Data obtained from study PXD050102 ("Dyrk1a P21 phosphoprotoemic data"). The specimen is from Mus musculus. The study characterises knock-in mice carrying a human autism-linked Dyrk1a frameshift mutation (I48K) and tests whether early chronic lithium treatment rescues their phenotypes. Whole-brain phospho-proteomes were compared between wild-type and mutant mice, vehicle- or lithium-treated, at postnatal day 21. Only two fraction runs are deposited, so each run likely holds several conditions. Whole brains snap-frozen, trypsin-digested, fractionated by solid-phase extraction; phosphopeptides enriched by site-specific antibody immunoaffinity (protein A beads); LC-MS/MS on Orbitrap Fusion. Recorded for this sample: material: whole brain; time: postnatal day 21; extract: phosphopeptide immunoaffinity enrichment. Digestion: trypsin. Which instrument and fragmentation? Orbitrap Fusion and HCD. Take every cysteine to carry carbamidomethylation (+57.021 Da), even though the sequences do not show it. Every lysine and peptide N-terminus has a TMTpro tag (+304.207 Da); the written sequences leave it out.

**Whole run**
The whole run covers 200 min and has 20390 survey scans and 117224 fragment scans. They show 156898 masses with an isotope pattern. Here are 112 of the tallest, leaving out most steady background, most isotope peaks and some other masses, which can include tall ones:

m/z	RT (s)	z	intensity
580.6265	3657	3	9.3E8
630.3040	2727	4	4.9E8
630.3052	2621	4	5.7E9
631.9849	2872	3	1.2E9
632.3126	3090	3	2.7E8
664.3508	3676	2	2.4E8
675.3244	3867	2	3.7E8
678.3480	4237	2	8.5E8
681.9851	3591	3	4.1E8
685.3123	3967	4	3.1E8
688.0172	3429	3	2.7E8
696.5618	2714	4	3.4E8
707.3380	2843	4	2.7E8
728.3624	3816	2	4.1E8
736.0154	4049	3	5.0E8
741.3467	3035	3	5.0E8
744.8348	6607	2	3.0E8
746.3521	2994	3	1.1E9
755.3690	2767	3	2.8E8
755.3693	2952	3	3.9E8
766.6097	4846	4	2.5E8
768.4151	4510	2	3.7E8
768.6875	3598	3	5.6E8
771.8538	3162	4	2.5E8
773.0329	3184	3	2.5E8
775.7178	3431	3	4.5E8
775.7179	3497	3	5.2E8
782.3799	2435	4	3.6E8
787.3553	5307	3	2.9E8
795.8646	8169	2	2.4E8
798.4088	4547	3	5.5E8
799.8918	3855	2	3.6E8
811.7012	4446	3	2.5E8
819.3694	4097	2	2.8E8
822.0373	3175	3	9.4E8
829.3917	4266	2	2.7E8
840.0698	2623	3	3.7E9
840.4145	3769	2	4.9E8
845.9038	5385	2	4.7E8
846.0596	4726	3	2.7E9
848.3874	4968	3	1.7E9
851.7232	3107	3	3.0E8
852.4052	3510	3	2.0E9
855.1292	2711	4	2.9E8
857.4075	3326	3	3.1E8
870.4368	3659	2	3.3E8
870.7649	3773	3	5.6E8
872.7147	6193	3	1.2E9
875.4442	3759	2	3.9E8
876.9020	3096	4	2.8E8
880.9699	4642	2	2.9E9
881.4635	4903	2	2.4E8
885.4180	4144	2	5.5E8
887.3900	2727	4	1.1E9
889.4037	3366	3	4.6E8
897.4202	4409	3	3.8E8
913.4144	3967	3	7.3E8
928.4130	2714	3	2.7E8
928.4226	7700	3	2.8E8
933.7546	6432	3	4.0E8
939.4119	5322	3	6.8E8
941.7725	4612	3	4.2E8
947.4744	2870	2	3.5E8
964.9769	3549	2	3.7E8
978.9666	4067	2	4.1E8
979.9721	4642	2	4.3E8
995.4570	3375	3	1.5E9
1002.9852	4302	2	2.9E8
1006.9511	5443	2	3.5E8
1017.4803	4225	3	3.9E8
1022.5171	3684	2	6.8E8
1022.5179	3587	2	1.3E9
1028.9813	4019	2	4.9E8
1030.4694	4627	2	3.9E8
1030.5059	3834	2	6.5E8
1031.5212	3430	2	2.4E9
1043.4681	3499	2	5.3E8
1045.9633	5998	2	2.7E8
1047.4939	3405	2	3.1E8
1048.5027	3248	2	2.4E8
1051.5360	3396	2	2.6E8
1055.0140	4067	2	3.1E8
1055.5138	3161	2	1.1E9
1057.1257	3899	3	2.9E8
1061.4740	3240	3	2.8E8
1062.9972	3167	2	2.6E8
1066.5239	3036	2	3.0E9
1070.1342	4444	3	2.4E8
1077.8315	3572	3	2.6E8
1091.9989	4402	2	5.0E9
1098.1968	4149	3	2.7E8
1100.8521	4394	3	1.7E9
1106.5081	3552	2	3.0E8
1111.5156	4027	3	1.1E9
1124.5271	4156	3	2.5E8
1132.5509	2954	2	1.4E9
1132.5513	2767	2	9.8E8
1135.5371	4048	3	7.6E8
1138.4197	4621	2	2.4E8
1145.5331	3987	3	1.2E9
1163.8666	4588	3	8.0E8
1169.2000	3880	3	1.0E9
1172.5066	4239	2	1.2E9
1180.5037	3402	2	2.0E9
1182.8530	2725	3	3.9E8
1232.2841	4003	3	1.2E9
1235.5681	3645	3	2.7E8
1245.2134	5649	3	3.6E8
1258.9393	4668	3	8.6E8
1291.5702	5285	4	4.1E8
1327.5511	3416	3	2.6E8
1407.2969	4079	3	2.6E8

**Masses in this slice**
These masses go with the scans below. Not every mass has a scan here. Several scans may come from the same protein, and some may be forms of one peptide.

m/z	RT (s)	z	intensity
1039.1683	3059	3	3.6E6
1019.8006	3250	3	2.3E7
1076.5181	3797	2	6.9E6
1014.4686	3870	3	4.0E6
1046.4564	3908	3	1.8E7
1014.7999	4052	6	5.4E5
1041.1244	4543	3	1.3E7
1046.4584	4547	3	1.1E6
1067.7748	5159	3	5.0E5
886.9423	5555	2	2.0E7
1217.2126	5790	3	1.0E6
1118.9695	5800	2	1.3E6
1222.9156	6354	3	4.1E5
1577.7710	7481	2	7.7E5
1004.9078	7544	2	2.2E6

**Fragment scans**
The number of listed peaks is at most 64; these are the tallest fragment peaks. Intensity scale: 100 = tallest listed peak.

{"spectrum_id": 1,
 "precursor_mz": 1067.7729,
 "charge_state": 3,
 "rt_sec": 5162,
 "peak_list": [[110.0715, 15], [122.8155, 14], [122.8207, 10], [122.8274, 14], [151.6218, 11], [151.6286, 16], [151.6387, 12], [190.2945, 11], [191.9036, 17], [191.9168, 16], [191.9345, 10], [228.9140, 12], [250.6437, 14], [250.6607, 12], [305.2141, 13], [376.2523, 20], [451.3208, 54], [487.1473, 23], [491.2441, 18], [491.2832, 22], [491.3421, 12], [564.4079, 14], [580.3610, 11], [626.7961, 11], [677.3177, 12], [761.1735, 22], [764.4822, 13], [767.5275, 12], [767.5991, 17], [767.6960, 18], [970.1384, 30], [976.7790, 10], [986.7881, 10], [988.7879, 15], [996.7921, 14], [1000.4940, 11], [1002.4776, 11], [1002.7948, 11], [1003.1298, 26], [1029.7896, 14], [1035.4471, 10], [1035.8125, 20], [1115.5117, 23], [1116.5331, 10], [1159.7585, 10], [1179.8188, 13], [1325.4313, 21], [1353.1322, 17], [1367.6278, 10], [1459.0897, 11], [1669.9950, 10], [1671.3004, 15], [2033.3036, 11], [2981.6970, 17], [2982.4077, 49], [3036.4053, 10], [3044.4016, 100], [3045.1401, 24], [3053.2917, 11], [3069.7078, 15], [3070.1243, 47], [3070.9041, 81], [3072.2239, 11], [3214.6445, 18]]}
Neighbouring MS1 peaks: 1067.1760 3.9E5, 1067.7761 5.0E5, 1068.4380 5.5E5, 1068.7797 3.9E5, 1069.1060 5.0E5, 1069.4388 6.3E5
Marked peaks: 451.32 -> y1, 580.36 -> y2, 1000.49 -> y6, 1115.51 -> y7, 626.80 -> y8++, 677.32 -> y9++, 376.25 -> b1, 110.07 -> imm. H, 305.21 -> whole tag
Rank 1: AS[Phospho]S[Phospho]IDS[Phospho]ASNTELQTHDMSSDEK
Conf.: less likely
Could also be: ASS[Phospho]IDS[Phospho]AS[Phospho]NTELQTHDMSSDEK - less likely; AS[Phospho]SIDS[Phospho]AS[Phospho]NTELQTHDMSSDEK - less likely; ASS[Phospho]IDS[Phospho]ASNT[Phospho]ELQTHDMSSDEK - less likely
From: Lipopolysaccharide-responsive and beige-like anchor protein (Lrba, Q9ESE1), if the peptide is right

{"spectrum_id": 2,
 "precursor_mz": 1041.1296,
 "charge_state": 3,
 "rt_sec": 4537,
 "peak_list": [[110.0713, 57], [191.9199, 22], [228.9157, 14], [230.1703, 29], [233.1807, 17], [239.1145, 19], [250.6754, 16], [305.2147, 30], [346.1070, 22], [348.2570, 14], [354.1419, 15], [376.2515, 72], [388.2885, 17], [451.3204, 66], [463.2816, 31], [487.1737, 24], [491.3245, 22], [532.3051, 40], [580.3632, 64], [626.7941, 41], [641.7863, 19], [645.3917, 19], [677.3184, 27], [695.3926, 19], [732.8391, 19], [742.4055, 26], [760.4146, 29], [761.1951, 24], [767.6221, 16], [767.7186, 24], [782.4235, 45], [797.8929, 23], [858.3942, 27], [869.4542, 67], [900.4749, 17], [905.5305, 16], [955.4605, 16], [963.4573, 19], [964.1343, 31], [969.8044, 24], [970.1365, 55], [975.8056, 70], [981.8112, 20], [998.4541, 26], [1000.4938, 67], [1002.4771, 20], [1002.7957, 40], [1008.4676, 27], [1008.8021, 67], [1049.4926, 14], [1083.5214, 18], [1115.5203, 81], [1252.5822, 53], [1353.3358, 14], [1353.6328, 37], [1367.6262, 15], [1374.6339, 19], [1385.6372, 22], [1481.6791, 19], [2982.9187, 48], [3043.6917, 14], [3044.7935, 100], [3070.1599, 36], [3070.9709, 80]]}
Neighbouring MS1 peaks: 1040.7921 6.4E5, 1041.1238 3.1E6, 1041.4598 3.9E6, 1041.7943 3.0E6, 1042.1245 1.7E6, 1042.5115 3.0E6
Marked peaks: 451.32 -> y1, 580.36 -> y2, 695.39 -> y3, 782.42 -> y4, 869.45 -> y5, 1000.49 -> y6, 1115.52 -> y7, 1252.58 -> y8, 626.79 -> y8++, 1353.63 -> y9, 677.32 -> y9++, 1481.68 -> y10, 797.89 -> y11++, 376.25 -> b1, 463.28 -> b2, 858.39 -> b5, 732.84 -> y10-NH3++, 532.31 -> b3-H3PO4, 645.39 -> b4-H3PO4, 760.41 -> b5-H3PO4, 998.45 -> b7-H3PO4, 348.26 -> a1, 1008.47 -> precursor-H3PO4+++, 239.11 -> TH internal, 354.14 -> THD internal, 110.07 -> imm. H, 305.21 -> whole tag, 1008.80 -> precursor-H3PO4+++ isotope
Rank 1: ASS[Phospho]IDS[Phospho]ASNTELQTHDMSSDEK
Conf.: more likely than not
Could also be: ASS[Phospho]IDSAS[Phospho]NTELQTHDMSSDEK - less likely; ASS[Phospho]IDSASNT[Phospho]ELQTHDMSSDEK - less likely
From: Lipopolysaccharide-responsive and beige-like anchor protein (Lrba, Q9ESE1)

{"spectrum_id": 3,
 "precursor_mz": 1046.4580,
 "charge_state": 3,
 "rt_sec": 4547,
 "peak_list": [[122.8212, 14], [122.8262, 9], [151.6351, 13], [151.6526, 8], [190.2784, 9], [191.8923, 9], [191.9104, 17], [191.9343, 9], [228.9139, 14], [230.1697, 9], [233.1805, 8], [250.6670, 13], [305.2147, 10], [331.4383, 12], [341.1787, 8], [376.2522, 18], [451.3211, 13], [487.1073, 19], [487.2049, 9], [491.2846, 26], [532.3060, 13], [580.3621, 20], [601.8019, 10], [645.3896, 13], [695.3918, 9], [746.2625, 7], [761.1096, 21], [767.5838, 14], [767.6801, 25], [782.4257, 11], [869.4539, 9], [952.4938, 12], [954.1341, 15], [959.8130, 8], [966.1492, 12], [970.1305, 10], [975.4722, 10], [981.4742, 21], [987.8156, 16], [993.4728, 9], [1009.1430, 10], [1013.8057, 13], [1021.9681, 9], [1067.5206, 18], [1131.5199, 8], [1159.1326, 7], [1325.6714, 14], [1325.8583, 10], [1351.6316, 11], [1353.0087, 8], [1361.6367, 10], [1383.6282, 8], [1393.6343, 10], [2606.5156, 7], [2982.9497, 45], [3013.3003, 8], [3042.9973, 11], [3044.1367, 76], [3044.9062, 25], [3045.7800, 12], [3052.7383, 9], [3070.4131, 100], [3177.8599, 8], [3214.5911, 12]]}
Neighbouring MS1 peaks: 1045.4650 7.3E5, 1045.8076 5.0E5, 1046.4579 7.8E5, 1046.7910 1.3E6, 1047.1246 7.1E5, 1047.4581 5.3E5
Marked peaks: 451.32 -> y1, 580.36 -> y2, 695.39 -> y3, 782.43 -> y4, 869.45 -> y5, 1131.52 -> y7, 376.25 -> b1, 952.49 -> y6-CH4SO, 1067.52 -> y7-CH4SO, 532.31 -> b3-H3PO4, 645.39 -> b4-H3PO4, 1013.81 -> precursor-H3PO4+++, 305.21 -> whole tag
Rank 1: ASS[Phospho]IDS[Phospho]ASNTELQTHDM[Oxidation]SSDEK
Conf.: less likely
Could also be: ASS[Phospho]IDSASNTELQT[Phospho]HDM[Oxidation]SSDEK - less likely; ASSIDS[Phospho]ASNTELQT[Phospho]HDM[Oxidation]SSDEK - less likely; ASS[Phospho]IDSAS[Phospho]NTELQTHDM[Oxidation]SSDEK - less likely
From: Lipopolysaccharide-responsive and beige-like anchor protein (Lrba, Q9ESE1), if the peptide is right

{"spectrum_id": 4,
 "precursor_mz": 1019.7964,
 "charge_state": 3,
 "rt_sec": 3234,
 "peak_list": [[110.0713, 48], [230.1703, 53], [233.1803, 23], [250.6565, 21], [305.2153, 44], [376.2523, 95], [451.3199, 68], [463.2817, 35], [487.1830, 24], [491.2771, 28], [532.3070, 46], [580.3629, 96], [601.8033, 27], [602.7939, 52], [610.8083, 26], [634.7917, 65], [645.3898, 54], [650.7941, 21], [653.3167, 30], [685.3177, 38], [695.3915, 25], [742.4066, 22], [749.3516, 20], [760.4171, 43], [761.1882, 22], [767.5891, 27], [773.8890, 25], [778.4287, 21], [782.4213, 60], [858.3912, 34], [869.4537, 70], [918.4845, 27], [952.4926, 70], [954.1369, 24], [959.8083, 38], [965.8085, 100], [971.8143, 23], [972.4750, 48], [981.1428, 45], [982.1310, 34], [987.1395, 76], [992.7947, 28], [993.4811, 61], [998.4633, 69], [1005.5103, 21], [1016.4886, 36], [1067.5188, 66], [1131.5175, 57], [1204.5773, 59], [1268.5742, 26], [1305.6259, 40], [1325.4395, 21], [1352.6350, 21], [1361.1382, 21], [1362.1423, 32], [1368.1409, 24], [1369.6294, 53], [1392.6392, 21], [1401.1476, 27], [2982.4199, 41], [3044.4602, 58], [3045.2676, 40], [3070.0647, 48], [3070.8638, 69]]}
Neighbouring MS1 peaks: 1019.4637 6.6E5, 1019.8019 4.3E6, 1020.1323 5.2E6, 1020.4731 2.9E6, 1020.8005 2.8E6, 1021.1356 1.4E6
Marked peaks: 451.32 -> y1, 580.36 -> y2, 695.39 -> y3, 782.42 -> y4, 869.45 -> y5, 1016.49 -> y6, 1131.52 -> y7, 1268.57 -> y8, 634.79 -> y8++, 1369.63 -> y9, 685.32 -> y9++, 749.35 -> y10++, 376.25 -> b1, 463.28 -> b2, 858.39 -> b5, 952.49 -> y6-CH4SO, 1067.52 -> y7-CH4SO, 1204.58 -> y8-CH4SO, 602.79 -> y8-CH4SO++, 1305.63 -> y9-CH4SO, 653.32 -> y9-CH4SO++, 532.31 -> b3-H3PO4, 645.39 -> b4-H3PO4, 760.42 -> b5-H3PO4, 918.48 -> b7-H3PO4, 1005.51 -> b8-H3PO4, 972.48 -> b16-H3PO4++, 987.14 -> precursor-H3PO4+++, 998.46 -> precursor-CH4SO+++, 110.07 -> imm. H, 305.22 -> whole tag
Rank 1: ASS[Phospho]IDSASNTELQTHDM[Oxidation]SSDEK
Conf.: highly likely
From: Lipopolysaccharide-responsive and beige-like anchor protein (Lrba, Q9ESE1)

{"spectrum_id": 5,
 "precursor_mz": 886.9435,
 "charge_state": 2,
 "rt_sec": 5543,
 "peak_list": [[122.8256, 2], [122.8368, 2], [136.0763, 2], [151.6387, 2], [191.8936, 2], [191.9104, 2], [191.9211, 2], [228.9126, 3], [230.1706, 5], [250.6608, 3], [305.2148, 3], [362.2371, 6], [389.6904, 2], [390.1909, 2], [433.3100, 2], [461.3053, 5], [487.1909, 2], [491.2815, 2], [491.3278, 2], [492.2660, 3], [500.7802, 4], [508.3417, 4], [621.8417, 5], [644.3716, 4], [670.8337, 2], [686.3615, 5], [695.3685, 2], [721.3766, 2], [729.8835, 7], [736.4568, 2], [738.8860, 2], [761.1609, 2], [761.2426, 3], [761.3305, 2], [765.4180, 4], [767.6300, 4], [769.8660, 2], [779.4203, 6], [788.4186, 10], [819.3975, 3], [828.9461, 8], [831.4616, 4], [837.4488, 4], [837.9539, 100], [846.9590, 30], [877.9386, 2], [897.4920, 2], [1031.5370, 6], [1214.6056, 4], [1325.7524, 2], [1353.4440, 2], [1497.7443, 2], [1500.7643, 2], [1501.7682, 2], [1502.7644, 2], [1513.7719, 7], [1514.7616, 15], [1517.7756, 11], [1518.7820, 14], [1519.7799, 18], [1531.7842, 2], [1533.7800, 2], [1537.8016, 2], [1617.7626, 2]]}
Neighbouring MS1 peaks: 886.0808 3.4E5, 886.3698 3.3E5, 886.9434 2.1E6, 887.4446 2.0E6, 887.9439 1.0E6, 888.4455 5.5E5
Marked peaks: 831.46 -> y7, 1031.54 -> y9, 362.24 -> b1, 461.31 -> b2, 670.83 -> b10++, 1214.61 -> y12-H3PO4, 644.37 -> b5-H3PO4, 500.78 -> b8-H3PO4++, 621.84 -> b10-H3PO4++, 686.36 -> b11-H3PO4++, 729.88 -> b12-H3PO4++, 769.87 -> b12-H2O++, 779.42 -> b13-H3PO4++, 819.40 -> b13-H2O++, 433.31 -> a2, 837.95 -> precursor-H3PO4++, 877.94 -> precursor-H2O++, 305.21 -> whole tag
Rank 1: GVGGS[Phospho]AERLEESVV
Conf.: almost certain
From: Leucine-rich repeat and fibronectin type-III domain-containing protein 4 (Lrfn4, Q80XU8)

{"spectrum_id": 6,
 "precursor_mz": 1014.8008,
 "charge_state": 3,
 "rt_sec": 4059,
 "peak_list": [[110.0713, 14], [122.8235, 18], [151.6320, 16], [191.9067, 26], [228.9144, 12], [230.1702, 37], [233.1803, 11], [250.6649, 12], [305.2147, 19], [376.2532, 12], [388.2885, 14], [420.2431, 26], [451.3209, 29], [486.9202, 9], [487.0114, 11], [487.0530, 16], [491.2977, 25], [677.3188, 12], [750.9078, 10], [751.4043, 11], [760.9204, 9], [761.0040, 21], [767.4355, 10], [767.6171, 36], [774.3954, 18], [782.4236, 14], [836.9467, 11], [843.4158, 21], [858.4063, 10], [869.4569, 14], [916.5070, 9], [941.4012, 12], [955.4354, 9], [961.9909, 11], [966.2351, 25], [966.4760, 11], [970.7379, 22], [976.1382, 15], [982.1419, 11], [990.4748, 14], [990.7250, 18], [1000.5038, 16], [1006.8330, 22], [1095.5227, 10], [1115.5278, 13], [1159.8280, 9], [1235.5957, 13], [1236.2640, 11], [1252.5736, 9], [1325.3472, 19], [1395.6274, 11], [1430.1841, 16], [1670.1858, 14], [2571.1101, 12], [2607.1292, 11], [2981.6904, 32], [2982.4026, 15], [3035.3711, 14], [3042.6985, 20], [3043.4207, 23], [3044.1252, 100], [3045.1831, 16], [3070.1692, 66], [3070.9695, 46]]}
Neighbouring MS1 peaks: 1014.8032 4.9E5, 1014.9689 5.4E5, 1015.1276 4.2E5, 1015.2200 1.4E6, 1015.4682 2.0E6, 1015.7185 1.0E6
Marked peaks: 451.32 -> y1, 782.42 -> y4, 869.46 -> y5, 1000.50 -> y6, 1115.53 -> y7, 1252.57 -> y8, 677.32 -> y9++, 376.25 -> b1, 858.41 -> b5, 955.44 -> b15-NH3++, 110.07 -> imm. H, 305.21 -> whole tag
Rank 1: ASS[Phospho]IDSASNTELQTHDMSSDEK with an M+1 precursor
Conf.: about even
Could also be: AS[Phospho]SIDSASNTELQTHDMSSDEK with an M+1 precursor - less likely; AS[Phospho]SIDSASN[Deamidated]TELQTHDMSSDEK - less likely
From: Lipopolysaccharide-responsive and beige-like anchor protein (Lrba, Q9ESE1)

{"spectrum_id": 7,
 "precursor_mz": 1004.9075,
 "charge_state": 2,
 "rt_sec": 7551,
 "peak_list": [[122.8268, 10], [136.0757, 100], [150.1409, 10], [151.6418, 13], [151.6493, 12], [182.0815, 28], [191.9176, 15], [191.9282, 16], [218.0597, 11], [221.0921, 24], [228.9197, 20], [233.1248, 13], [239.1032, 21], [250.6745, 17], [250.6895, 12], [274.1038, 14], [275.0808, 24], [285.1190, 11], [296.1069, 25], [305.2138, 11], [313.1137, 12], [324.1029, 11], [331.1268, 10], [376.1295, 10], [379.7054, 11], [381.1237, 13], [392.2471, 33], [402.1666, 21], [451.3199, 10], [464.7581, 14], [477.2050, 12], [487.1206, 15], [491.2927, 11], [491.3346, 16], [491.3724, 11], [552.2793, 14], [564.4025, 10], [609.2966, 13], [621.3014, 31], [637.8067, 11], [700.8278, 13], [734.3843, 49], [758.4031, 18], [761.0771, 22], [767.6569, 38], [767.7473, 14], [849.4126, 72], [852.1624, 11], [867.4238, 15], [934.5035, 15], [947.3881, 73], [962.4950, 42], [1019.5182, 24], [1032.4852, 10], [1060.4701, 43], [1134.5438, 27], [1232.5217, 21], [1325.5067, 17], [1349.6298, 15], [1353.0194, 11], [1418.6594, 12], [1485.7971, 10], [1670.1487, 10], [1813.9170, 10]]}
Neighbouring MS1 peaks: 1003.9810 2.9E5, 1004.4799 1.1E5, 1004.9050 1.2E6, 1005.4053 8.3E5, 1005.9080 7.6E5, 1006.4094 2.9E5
Marked peaks: 182.08 -> y1, 239.10 -> y2, 402.17 -> y3, 392.25 -> b1, 552.28 -> b2, 947.39 -> b5, 1060.47 -> b6, 1232.52 -> b8, 221.09 -> y2-H2O, 621.30 -> b3-H3PO4, 734.38 -> b4-H3PO4, 849.41 -> b5-H3PO4, 962.50 -> b6-H3PO4, 1019.52 -> b7-H3PO4, 1134.54 -> b8-H3PO4, 1349.63 -> b11-H3PO4, 218.06 -> GC internal, 274.10 -> GDT internal, 275.08 -> GGC internal, 296.11 -> CY-CO internal, 324.10 -> CY internal, 331.13 -> GDTG internal, 376.13 -> TGGC internal, 381.12 -> GCY internal, 136.08 -> imm. Y, 305.21 -> whole tag
Rank 1: SCS[Phospho]LDLGDTGGCYGY
Conf.: almost certain
From: Leucine-rich repeat and fibronectin type-III domain-containing protein 4 (Lrfn4, Q80XU8)

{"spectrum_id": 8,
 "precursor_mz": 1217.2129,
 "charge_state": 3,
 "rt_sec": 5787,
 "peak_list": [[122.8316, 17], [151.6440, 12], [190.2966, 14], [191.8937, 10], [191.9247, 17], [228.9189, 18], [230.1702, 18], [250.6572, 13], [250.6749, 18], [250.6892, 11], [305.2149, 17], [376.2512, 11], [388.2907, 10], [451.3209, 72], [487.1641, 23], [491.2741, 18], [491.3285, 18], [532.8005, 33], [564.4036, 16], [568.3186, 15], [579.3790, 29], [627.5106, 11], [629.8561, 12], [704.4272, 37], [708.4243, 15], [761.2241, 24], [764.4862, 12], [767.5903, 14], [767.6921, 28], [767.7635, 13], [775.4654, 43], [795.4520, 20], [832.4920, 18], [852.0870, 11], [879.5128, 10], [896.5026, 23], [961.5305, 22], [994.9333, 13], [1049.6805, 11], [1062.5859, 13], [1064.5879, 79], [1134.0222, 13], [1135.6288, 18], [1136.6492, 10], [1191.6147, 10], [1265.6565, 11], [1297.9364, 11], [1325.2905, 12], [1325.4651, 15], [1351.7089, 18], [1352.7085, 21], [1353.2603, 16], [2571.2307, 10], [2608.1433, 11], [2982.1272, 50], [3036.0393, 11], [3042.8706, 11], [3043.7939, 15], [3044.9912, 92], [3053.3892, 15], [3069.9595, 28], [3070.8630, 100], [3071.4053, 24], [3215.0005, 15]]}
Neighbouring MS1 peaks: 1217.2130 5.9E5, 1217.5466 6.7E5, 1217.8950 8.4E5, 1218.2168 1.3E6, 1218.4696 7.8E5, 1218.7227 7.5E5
Marked peaks: 451.32 -> y1, 579.38 -> y2, 708.42 -> y3, 795.45 -> y4, 896.50 -> y5, 1064.59 -> y7, 532.80 -> y7++, 1135.63 -> y8, 568.32 -> y8++, 1351.71 -> y10, 376.25 -> b1, 704.43 -> b4, 775.47 -> b5, 832.49 -> b6, 961.53 -> b7, 1062.59 -> b8, 1191.61 -> b9, 305.21 -> whole tag, 1352.71 -> y10 isotope
Rank 1: ATNLAGETES[Phospho]VS[Phospho]DCADNVSEAPATSEQK
Conf.: highly likely
From: Lipopolysaccharide-responsive and beige-like anchor protein (Lrba, Q9ESE1)

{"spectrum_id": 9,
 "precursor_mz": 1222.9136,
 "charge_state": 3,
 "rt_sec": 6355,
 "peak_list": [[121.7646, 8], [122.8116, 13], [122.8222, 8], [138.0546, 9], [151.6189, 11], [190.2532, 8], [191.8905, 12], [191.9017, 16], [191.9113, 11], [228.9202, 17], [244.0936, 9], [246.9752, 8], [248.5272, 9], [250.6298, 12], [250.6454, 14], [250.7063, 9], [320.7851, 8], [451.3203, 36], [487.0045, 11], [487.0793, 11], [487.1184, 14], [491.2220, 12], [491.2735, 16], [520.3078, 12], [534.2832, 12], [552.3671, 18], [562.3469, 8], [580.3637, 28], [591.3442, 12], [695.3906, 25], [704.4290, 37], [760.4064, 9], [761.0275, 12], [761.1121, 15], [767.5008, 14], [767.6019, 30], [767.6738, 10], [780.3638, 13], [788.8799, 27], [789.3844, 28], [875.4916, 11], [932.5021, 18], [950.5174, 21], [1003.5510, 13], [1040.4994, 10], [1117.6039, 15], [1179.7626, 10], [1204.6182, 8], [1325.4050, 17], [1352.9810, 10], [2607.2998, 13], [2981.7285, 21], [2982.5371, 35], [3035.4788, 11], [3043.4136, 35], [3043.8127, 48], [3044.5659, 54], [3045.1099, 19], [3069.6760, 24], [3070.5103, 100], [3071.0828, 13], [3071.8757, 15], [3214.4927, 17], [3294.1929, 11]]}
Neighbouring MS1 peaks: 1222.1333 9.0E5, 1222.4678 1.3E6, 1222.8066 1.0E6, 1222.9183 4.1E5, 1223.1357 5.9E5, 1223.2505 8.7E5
Marked peaks: 451.32 -> y1, 580.36 -> y2, 695.39 -> y3, 520.31 -> b2, 591.34 -> b3, 704.43 -> b4, 875.49 -> b6, 1003.55 -> b7, 1117.60 -> b8, 1204.62 -> b9, 950.52 -> y6-H3PO4
Rank 1: SQALGNQNSENEALLEGDDDTLS[Phospho]SVDEK
Conf.: about even
Could also be: SQALGNQNSENEALLEGDDDTLSS[Phospho]VDEK - about even
From: Lipopolysaccharide-responsive and beige-like anchor protein (Lrba, Q9ESE1)

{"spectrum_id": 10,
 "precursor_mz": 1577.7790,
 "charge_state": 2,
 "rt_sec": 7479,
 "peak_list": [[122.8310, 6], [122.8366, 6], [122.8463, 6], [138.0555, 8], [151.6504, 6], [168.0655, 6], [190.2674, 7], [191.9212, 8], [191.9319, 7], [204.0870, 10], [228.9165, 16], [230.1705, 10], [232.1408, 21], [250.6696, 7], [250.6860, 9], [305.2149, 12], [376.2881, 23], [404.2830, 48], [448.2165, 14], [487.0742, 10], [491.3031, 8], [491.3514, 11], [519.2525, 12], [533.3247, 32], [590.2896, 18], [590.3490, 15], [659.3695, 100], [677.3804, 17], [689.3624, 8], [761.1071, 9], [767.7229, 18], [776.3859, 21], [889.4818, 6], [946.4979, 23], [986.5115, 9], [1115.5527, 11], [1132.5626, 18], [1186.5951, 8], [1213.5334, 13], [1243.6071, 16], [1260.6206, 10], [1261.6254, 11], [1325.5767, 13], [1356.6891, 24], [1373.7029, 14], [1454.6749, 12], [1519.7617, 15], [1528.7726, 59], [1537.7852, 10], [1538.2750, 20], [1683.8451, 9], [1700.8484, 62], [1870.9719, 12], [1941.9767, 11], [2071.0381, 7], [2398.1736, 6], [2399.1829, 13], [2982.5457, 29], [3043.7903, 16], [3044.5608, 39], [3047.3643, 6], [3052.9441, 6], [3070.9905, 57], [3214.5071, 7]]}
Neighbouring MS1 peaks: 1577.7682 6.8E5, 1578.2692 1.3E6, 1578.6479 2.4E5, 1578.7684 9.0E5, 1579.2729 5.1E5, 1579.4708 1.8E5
Marked peaks: 232.14 -> y2, 448.22 -> y4, 519.25 -> y5, 590.29 -> y6, 689.36 -> y7, 776.39 -> y8, 889.48 -> y9, 946.50 -> y10, 1132.56 -> y12, 1260.62 -> y13, 1373.70 -> y14, 1700.85 -> y17, 1941.98 -> y20, 2071.04 -> y21, 2398.17 -> y24, 404.28 -> b1, 533.32 -> b2, 590.35 -> b3, 1213.53 -> b8, 1454.67 -> b11, 659.37 -> b4-H3PO4, 986.51 -> b7-H3PO4, 1115.55 -> b8-H3PO4, 1186.60 -> b9-H3PO4, 1243.61 -> b10-H3PO4, 1356.69 -> b11-H3PO4, 1683.85 -> b14-H3PO4, 376.29 -> a1, 1528.77 -> precursor-H3PO4++, 305.21 -> whole tag, 1261.63 -> y13 isotope, 2399.18 -> y24 isotope
Rank 1: VEGS[Phospho]PTEEAGLPTELQGEGLSVAASEGR
Conf.: more likely than not
Could also be: VEGSPT[Phospho]EEAGLPTELQGEGLSVAASEGR - less likely
From: a variant or close relative of Lipopolysaccharide-responsive and beige-like anchor protein (Lrba, Q9ESE1)

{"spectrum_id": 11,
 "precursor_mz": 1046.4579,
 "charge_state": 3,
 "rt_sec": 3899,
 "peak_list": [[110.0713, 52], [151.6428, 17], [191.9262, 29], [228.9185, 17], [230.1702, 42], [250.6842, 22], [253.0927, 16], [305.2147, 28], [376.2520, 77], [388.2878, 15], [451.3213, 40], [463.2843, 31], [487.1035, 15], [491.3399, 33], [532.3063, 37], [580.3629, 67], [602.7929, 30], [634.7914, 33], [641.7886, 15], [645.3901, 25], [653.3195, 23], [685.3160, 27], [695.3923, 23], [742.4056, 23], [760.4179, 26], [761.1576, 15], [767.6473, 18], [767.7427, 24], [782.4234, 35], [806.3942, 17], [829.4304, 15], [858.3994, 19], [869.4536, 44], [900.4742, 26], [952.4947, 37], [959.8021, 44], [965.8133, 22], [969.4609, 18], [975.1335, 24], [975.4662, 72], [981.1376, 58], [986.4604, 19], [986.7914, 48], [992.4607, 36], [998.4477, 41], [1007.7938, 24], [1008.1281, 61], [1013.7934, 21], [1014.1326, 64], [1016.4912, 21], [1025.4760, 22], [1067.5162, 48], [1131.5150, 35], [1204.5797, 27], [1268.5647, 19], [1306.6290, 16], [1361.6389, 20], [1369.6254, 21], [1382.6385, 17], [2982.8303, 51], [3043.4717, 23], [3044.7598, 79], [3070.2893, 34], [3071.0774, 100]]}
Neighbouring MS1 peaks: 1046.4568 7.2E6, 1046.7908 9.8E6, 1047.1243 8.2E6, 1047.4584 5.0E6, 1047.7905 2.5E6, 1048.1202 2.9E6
Compared with scan 4, the neutral mass is about 79.98 Da heavier. Recurring here: that scan's y3, y4, y5, y6, y7, y8++, y9 and y9++.
Marked peaks: 451.32 -> y1, 580.36 -> y2, 695.39 -> y3, 782.42 -> y4, 869.45 -> y5, 1016.49 -> y6, 1131.52 -> y7, 634.79 -> y8++, 1369.63 -> y9, 685.32 -> y9++, 376.25 -> b1, 463.28 -> b2, 858.40 -> b5, 952.49 -> y6-CH4SO, 1067.52 -> y7-CH4SO, 1204.58 -> y8-CH4SO, 602.79 -> y8-CH4SO++, 653.32 -> y9-CH4SO++, 532.31 -> b3-H3PO4, 645.39 -> b4-H3PO4, 760.42 -> b5-H3PO4, 998.45 -> b7-H3PO4, 1013.79 -> precursor-H3PO4+++, 110.07 -> imm. H, 305.21 -> whole tag, 1014.13 -> precursor-H3PO4+++ isotope
Rank 1: ASS[Phospho]IDS[Phospho]ASNTELQTHDM[Oxidation]SSDEK
Conf.: highly likely
Could also be: ASS[Phospho]IDSAS[Phospho]NTELQTHDM[Oxidation]SSDEK - less likely; ASS[Phospho]IDSASNT[Phospho]ELQTHDM[Oxidation]SSDEK - less likely
From: Lipopolysaccharide-responsive and beige-like anchor protein (Lrba, Q9ESE1)

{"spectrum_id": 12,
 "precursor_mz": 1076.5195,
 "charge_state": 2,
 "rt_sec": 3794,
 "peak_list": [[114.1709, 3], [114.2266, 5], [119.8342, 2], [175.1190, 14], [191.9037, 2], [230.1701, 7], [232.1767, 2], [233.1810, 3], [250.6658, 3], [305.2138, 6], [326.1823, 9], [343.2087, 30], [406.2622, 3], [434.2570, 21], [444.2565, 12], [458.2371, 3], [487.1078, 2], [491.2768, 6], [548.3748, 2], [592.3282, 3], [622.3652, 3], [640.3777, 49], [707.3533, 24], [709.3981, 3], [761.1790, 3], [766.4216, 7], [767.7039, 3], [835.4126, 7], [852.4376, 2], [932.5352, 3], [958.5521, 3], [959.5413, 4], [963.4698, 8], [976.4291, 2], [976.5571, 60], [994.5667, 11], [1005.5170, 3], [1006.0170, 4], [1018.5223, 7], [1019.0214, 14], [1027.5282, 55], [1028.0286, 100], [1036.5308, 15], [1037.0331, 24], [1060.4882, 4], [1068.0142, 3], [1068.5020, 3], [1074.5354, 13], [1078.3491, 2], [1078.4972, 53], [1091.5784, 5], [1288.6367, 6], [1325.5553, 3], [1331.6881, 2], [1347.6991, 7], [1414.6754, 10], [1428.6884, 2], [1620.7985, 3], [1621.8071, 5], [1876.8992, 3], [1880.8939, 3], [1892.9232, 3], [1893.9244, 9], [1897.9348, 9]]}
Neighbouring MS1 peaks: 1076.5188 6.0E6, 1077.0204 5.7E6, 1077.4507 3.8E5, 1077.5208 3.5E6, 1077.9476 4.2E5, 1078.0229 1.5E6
Marked peaks: 175.12 -> y1, 343.21 -> y3, 444.26 -> y4, 640.38 -> y6, 1074.54 -> y10, 434.26 -> b1, 491.28 -> b2, 592.33 -> b3, 707.35 -> b4, 835.41 -> b5, 963.47 -> b6, 1078.50 -> b7, 1288.64 -> b9, 326.18 -> y3-NH3, 622.37 -> y6-H2O, 709.40 -> y7-H3PO4, 766.42 -> y8-H3PO4, 976.56 -> y10-H3PO4, 1091.58 -> y11-H3PO4, 1347.70 -> y13-H3PO4, 1620.80 -> y16-H3PO4, 1060.49 -> b7-H2O, 1414.68 -> b11-H3PO4, 406.26 -> a1, 1027.53 -> precursor-H3PO4++, 305.21 -> whole tag, 1028.03 -> precursor-H3PO4++ isotope, 1621.81 -> y16-H3PO4 isotope
Rank 1: EGTDQQDPIGS[Phospho]PVTPAR
Conf.: almost certain
From: Leucine-rich repeat-containing protein 75A (Lrrc75a, Q7TSF4)

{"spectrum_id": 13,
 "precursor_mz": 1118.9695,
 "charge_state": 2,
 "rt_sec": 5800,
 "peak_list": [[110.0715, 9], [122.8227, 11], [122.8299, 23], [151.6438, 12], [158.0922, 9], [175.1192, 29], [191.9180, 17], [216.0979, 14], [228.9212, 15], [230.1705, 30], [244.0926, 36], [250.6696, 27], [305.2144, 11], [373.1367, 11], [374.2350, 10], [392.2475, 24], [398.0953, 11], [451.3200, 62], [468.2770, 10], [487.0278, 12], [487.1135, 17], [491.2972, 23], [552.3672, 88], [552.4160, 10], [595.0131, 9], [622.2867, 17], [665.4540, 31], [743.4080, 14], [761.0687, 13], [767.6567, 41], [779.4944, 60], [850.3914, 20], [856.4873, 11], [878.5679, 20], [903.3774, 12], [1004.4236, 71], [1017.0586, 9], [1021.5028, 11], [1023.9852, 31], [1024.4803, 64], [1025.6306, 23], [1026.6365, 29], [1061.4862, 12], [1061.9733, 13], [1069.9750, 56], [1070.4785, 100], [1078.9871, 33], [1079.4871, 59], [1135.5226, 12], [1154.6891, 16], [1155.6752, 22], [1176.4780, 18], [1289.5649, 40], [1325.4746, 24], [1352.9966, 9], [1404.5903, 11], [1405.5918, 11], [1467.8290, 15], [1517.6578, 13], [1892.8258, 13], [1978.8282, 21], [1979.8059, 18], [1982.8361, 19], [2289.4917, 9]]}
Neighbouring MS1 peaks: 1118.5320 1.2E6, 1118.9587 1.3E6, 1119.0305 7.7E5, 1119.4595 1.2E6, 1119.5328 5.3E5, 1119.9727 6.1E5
Marked peaks: 175.12 -> y1, 903.38 -> y8, 1004.42 -> y9, 1176.48 -> y11, 1289.56 -> y12, 1404.59 -> y13, 1517.66 -> y14, 392.25 -> b1, 158.09 -> y1-NH3, 1892.83 -> b15-H3PO4, 305.21 -> whole tag, 1405.59 -> y13 isotope
Rank 1: SCS[Phospho]LDLGDTGGCYGYAR with an M+1 precursor
Conf.: highly likely
Could also be: S[Phospho]CSLDLGDTGGCYGYAR with an M+1 precursor - less likely
From: Leucine-rich repeat and fibronectin type-III domain-containing protein 4 (Lrfn4, Q80XU8)

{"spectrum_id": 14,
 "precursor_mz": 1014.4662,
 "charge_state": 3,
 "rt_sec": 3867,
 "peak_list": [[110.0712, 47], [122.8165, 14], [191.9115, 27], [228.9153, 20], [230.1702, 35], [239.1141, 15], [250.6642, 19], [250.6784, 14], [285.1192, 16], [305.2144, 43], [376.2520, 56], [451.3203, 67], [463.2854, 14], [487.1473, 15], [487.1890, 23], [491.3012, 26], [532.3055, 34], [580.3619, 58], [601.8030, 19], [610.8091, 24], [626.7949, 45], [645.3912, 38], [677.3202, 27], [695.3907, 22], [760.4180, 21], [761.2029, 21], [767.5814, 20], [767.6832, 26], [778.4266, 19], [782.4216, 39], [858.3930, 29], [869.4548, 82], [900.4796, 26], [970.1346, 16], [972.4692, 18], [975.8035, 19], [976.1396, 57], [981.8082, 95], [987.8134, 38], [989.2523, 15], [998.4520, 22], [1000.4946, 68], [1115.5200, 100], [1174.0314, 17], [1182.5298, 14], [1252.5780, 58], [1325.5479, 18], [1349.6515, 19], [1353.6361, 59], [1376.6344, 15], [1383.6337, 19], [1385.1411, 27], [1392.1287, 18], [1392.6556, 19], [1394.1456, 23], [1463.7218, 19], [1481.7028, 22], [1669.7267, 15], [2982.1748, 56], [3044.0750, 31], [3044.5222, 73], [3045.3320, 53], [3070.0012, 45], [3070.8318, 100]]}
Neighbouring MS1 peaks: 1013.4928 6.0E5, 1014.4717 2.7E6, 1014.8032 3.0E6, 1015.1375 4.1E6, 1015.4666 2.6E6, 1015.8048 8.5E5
Compared with scan 4, this peptide measures about 15.99 Da lighter. The peaks in common include scan 4's b1, b2, b5, y1, y2, y3, y4 and y5. Shifted by that mass, divided by the ion's charge: scan 4's y6 to 1000.49, y7 to 1115.52, y8 to 1252.58, y8++ to 626.79, y9 to 1353.64.
Marked peaks: 451.32 -> y1, 580.36 -> y2, 695.39 -> y3, 782.42 -> y4, 869.45 -> y5, 1000.49 -> y6, 1115.52 -> y7, 1252.58 -> y8, 626.79 -> y8++, 1353.64 -> y9, 677.32 -> y9++, 376.25 -> b1, 463.29 -> b2, 858.39 -> b5, 532.31 -> b3-H3PO4, 645.39 -> b4-H3PO4, 760.42 -> b5-H3PO4, 998.45 -> b7-H2O, 1349.65 -> b11-H3PO4, 972.47 -> b16-H3PO4++, 1182.53 -> b20-H3PO4++, 981.81 -> precursor-H3PO4+++, 239.11 -> TH internal, 110.07 -> imm. H, 305.21 -> whole tag
Rank 1: ASS[Phospho]IDSASNTELQTHDMSSDEK
Conf.: highly likely
From: Lipopolysaccharide-responsive and beige-like anchor protein (Lrba, Q9ESE1)

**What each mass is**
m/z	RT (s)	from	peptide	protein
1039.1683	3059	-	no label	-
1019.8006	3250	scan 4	ASS[Phospho]IDSASNTELQTHDM[Oxidation]SSDEK	Lrba
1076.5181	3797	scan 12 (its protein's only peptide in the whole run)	EGTDQQDPIGS[Phospho]PVTPAR	Lrrc75a (rests on one peptide)
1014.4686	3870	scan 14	ASS[Phospho]IDSASNTELQTHDMSSDEK	Lrba
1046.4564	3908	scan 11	ASS[Phospho]IDS[Phospho]ASNTELQTHDM[Oxidation]SSDEK (site uncertain)	Lrba
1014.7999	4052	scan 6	ASS[Phospho]IDSASNTELQTHDMSSDEK with an M+1 precursor (modification uncertain)	Lrba
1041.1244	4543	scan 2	ASS[Phospho]IDS[Phospho]ASNTELQTHDMSSDEK (site uncertain)	Lrba
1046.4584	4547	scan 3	ASS[Phospho]IDS[Phospho]ASNTELQTHDM[Oxidation]SSDEK (only a guess)	Lrba, if the peptide is right
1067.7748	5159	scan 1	AS[Phospho]S[Phospho]IDS[Phospho]ASNTELQTHDMSSDEK (only a guess)	Lrba, if the peptide is right
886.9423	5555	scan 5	GVGGS[Phospho]AERLEESVV	Lrfn4
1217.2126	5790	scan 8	ATNLAGETES[Phospho]VS[Phospho]DCADNVSEAPATSEQK	Lrba
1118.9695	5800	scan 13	SCS[Phospho]LDLGDTGGCYGYAR with an M+1 precursor (site uncertain)	Lrfn4
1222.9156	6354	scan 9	SQALGNQNSENEALLEGDDDTLS[Phospho]SVDEK (site uncertain)	Lrba
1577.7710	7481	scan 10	VEGS[Phospho]PTEEAGLPTELQGEGLSVAASEGR (site uncertain)	a variant or close relative of Lrba
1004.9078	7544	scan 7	SCS[Phospho]LDLGDTGGCYGY	Lrfn4

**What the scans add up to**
- Scans 2, 4, 6, 8, 9, 10, 11 and 14: 4 peptides of Lipopolysaccharide-responsive and beige-like anchor protein (Lrba, Q9ESE1) or of its close relatives. Scans 1 and 3 may belong here too.
- Scans 5, 7 and 13: 3 peptides of Leucine-rich repeat and fibronectin type-III domain-containing protein 4 (Lrfn4, Q80XU8). These scans cover residues 583-599 and 623-636 of its 636 residues.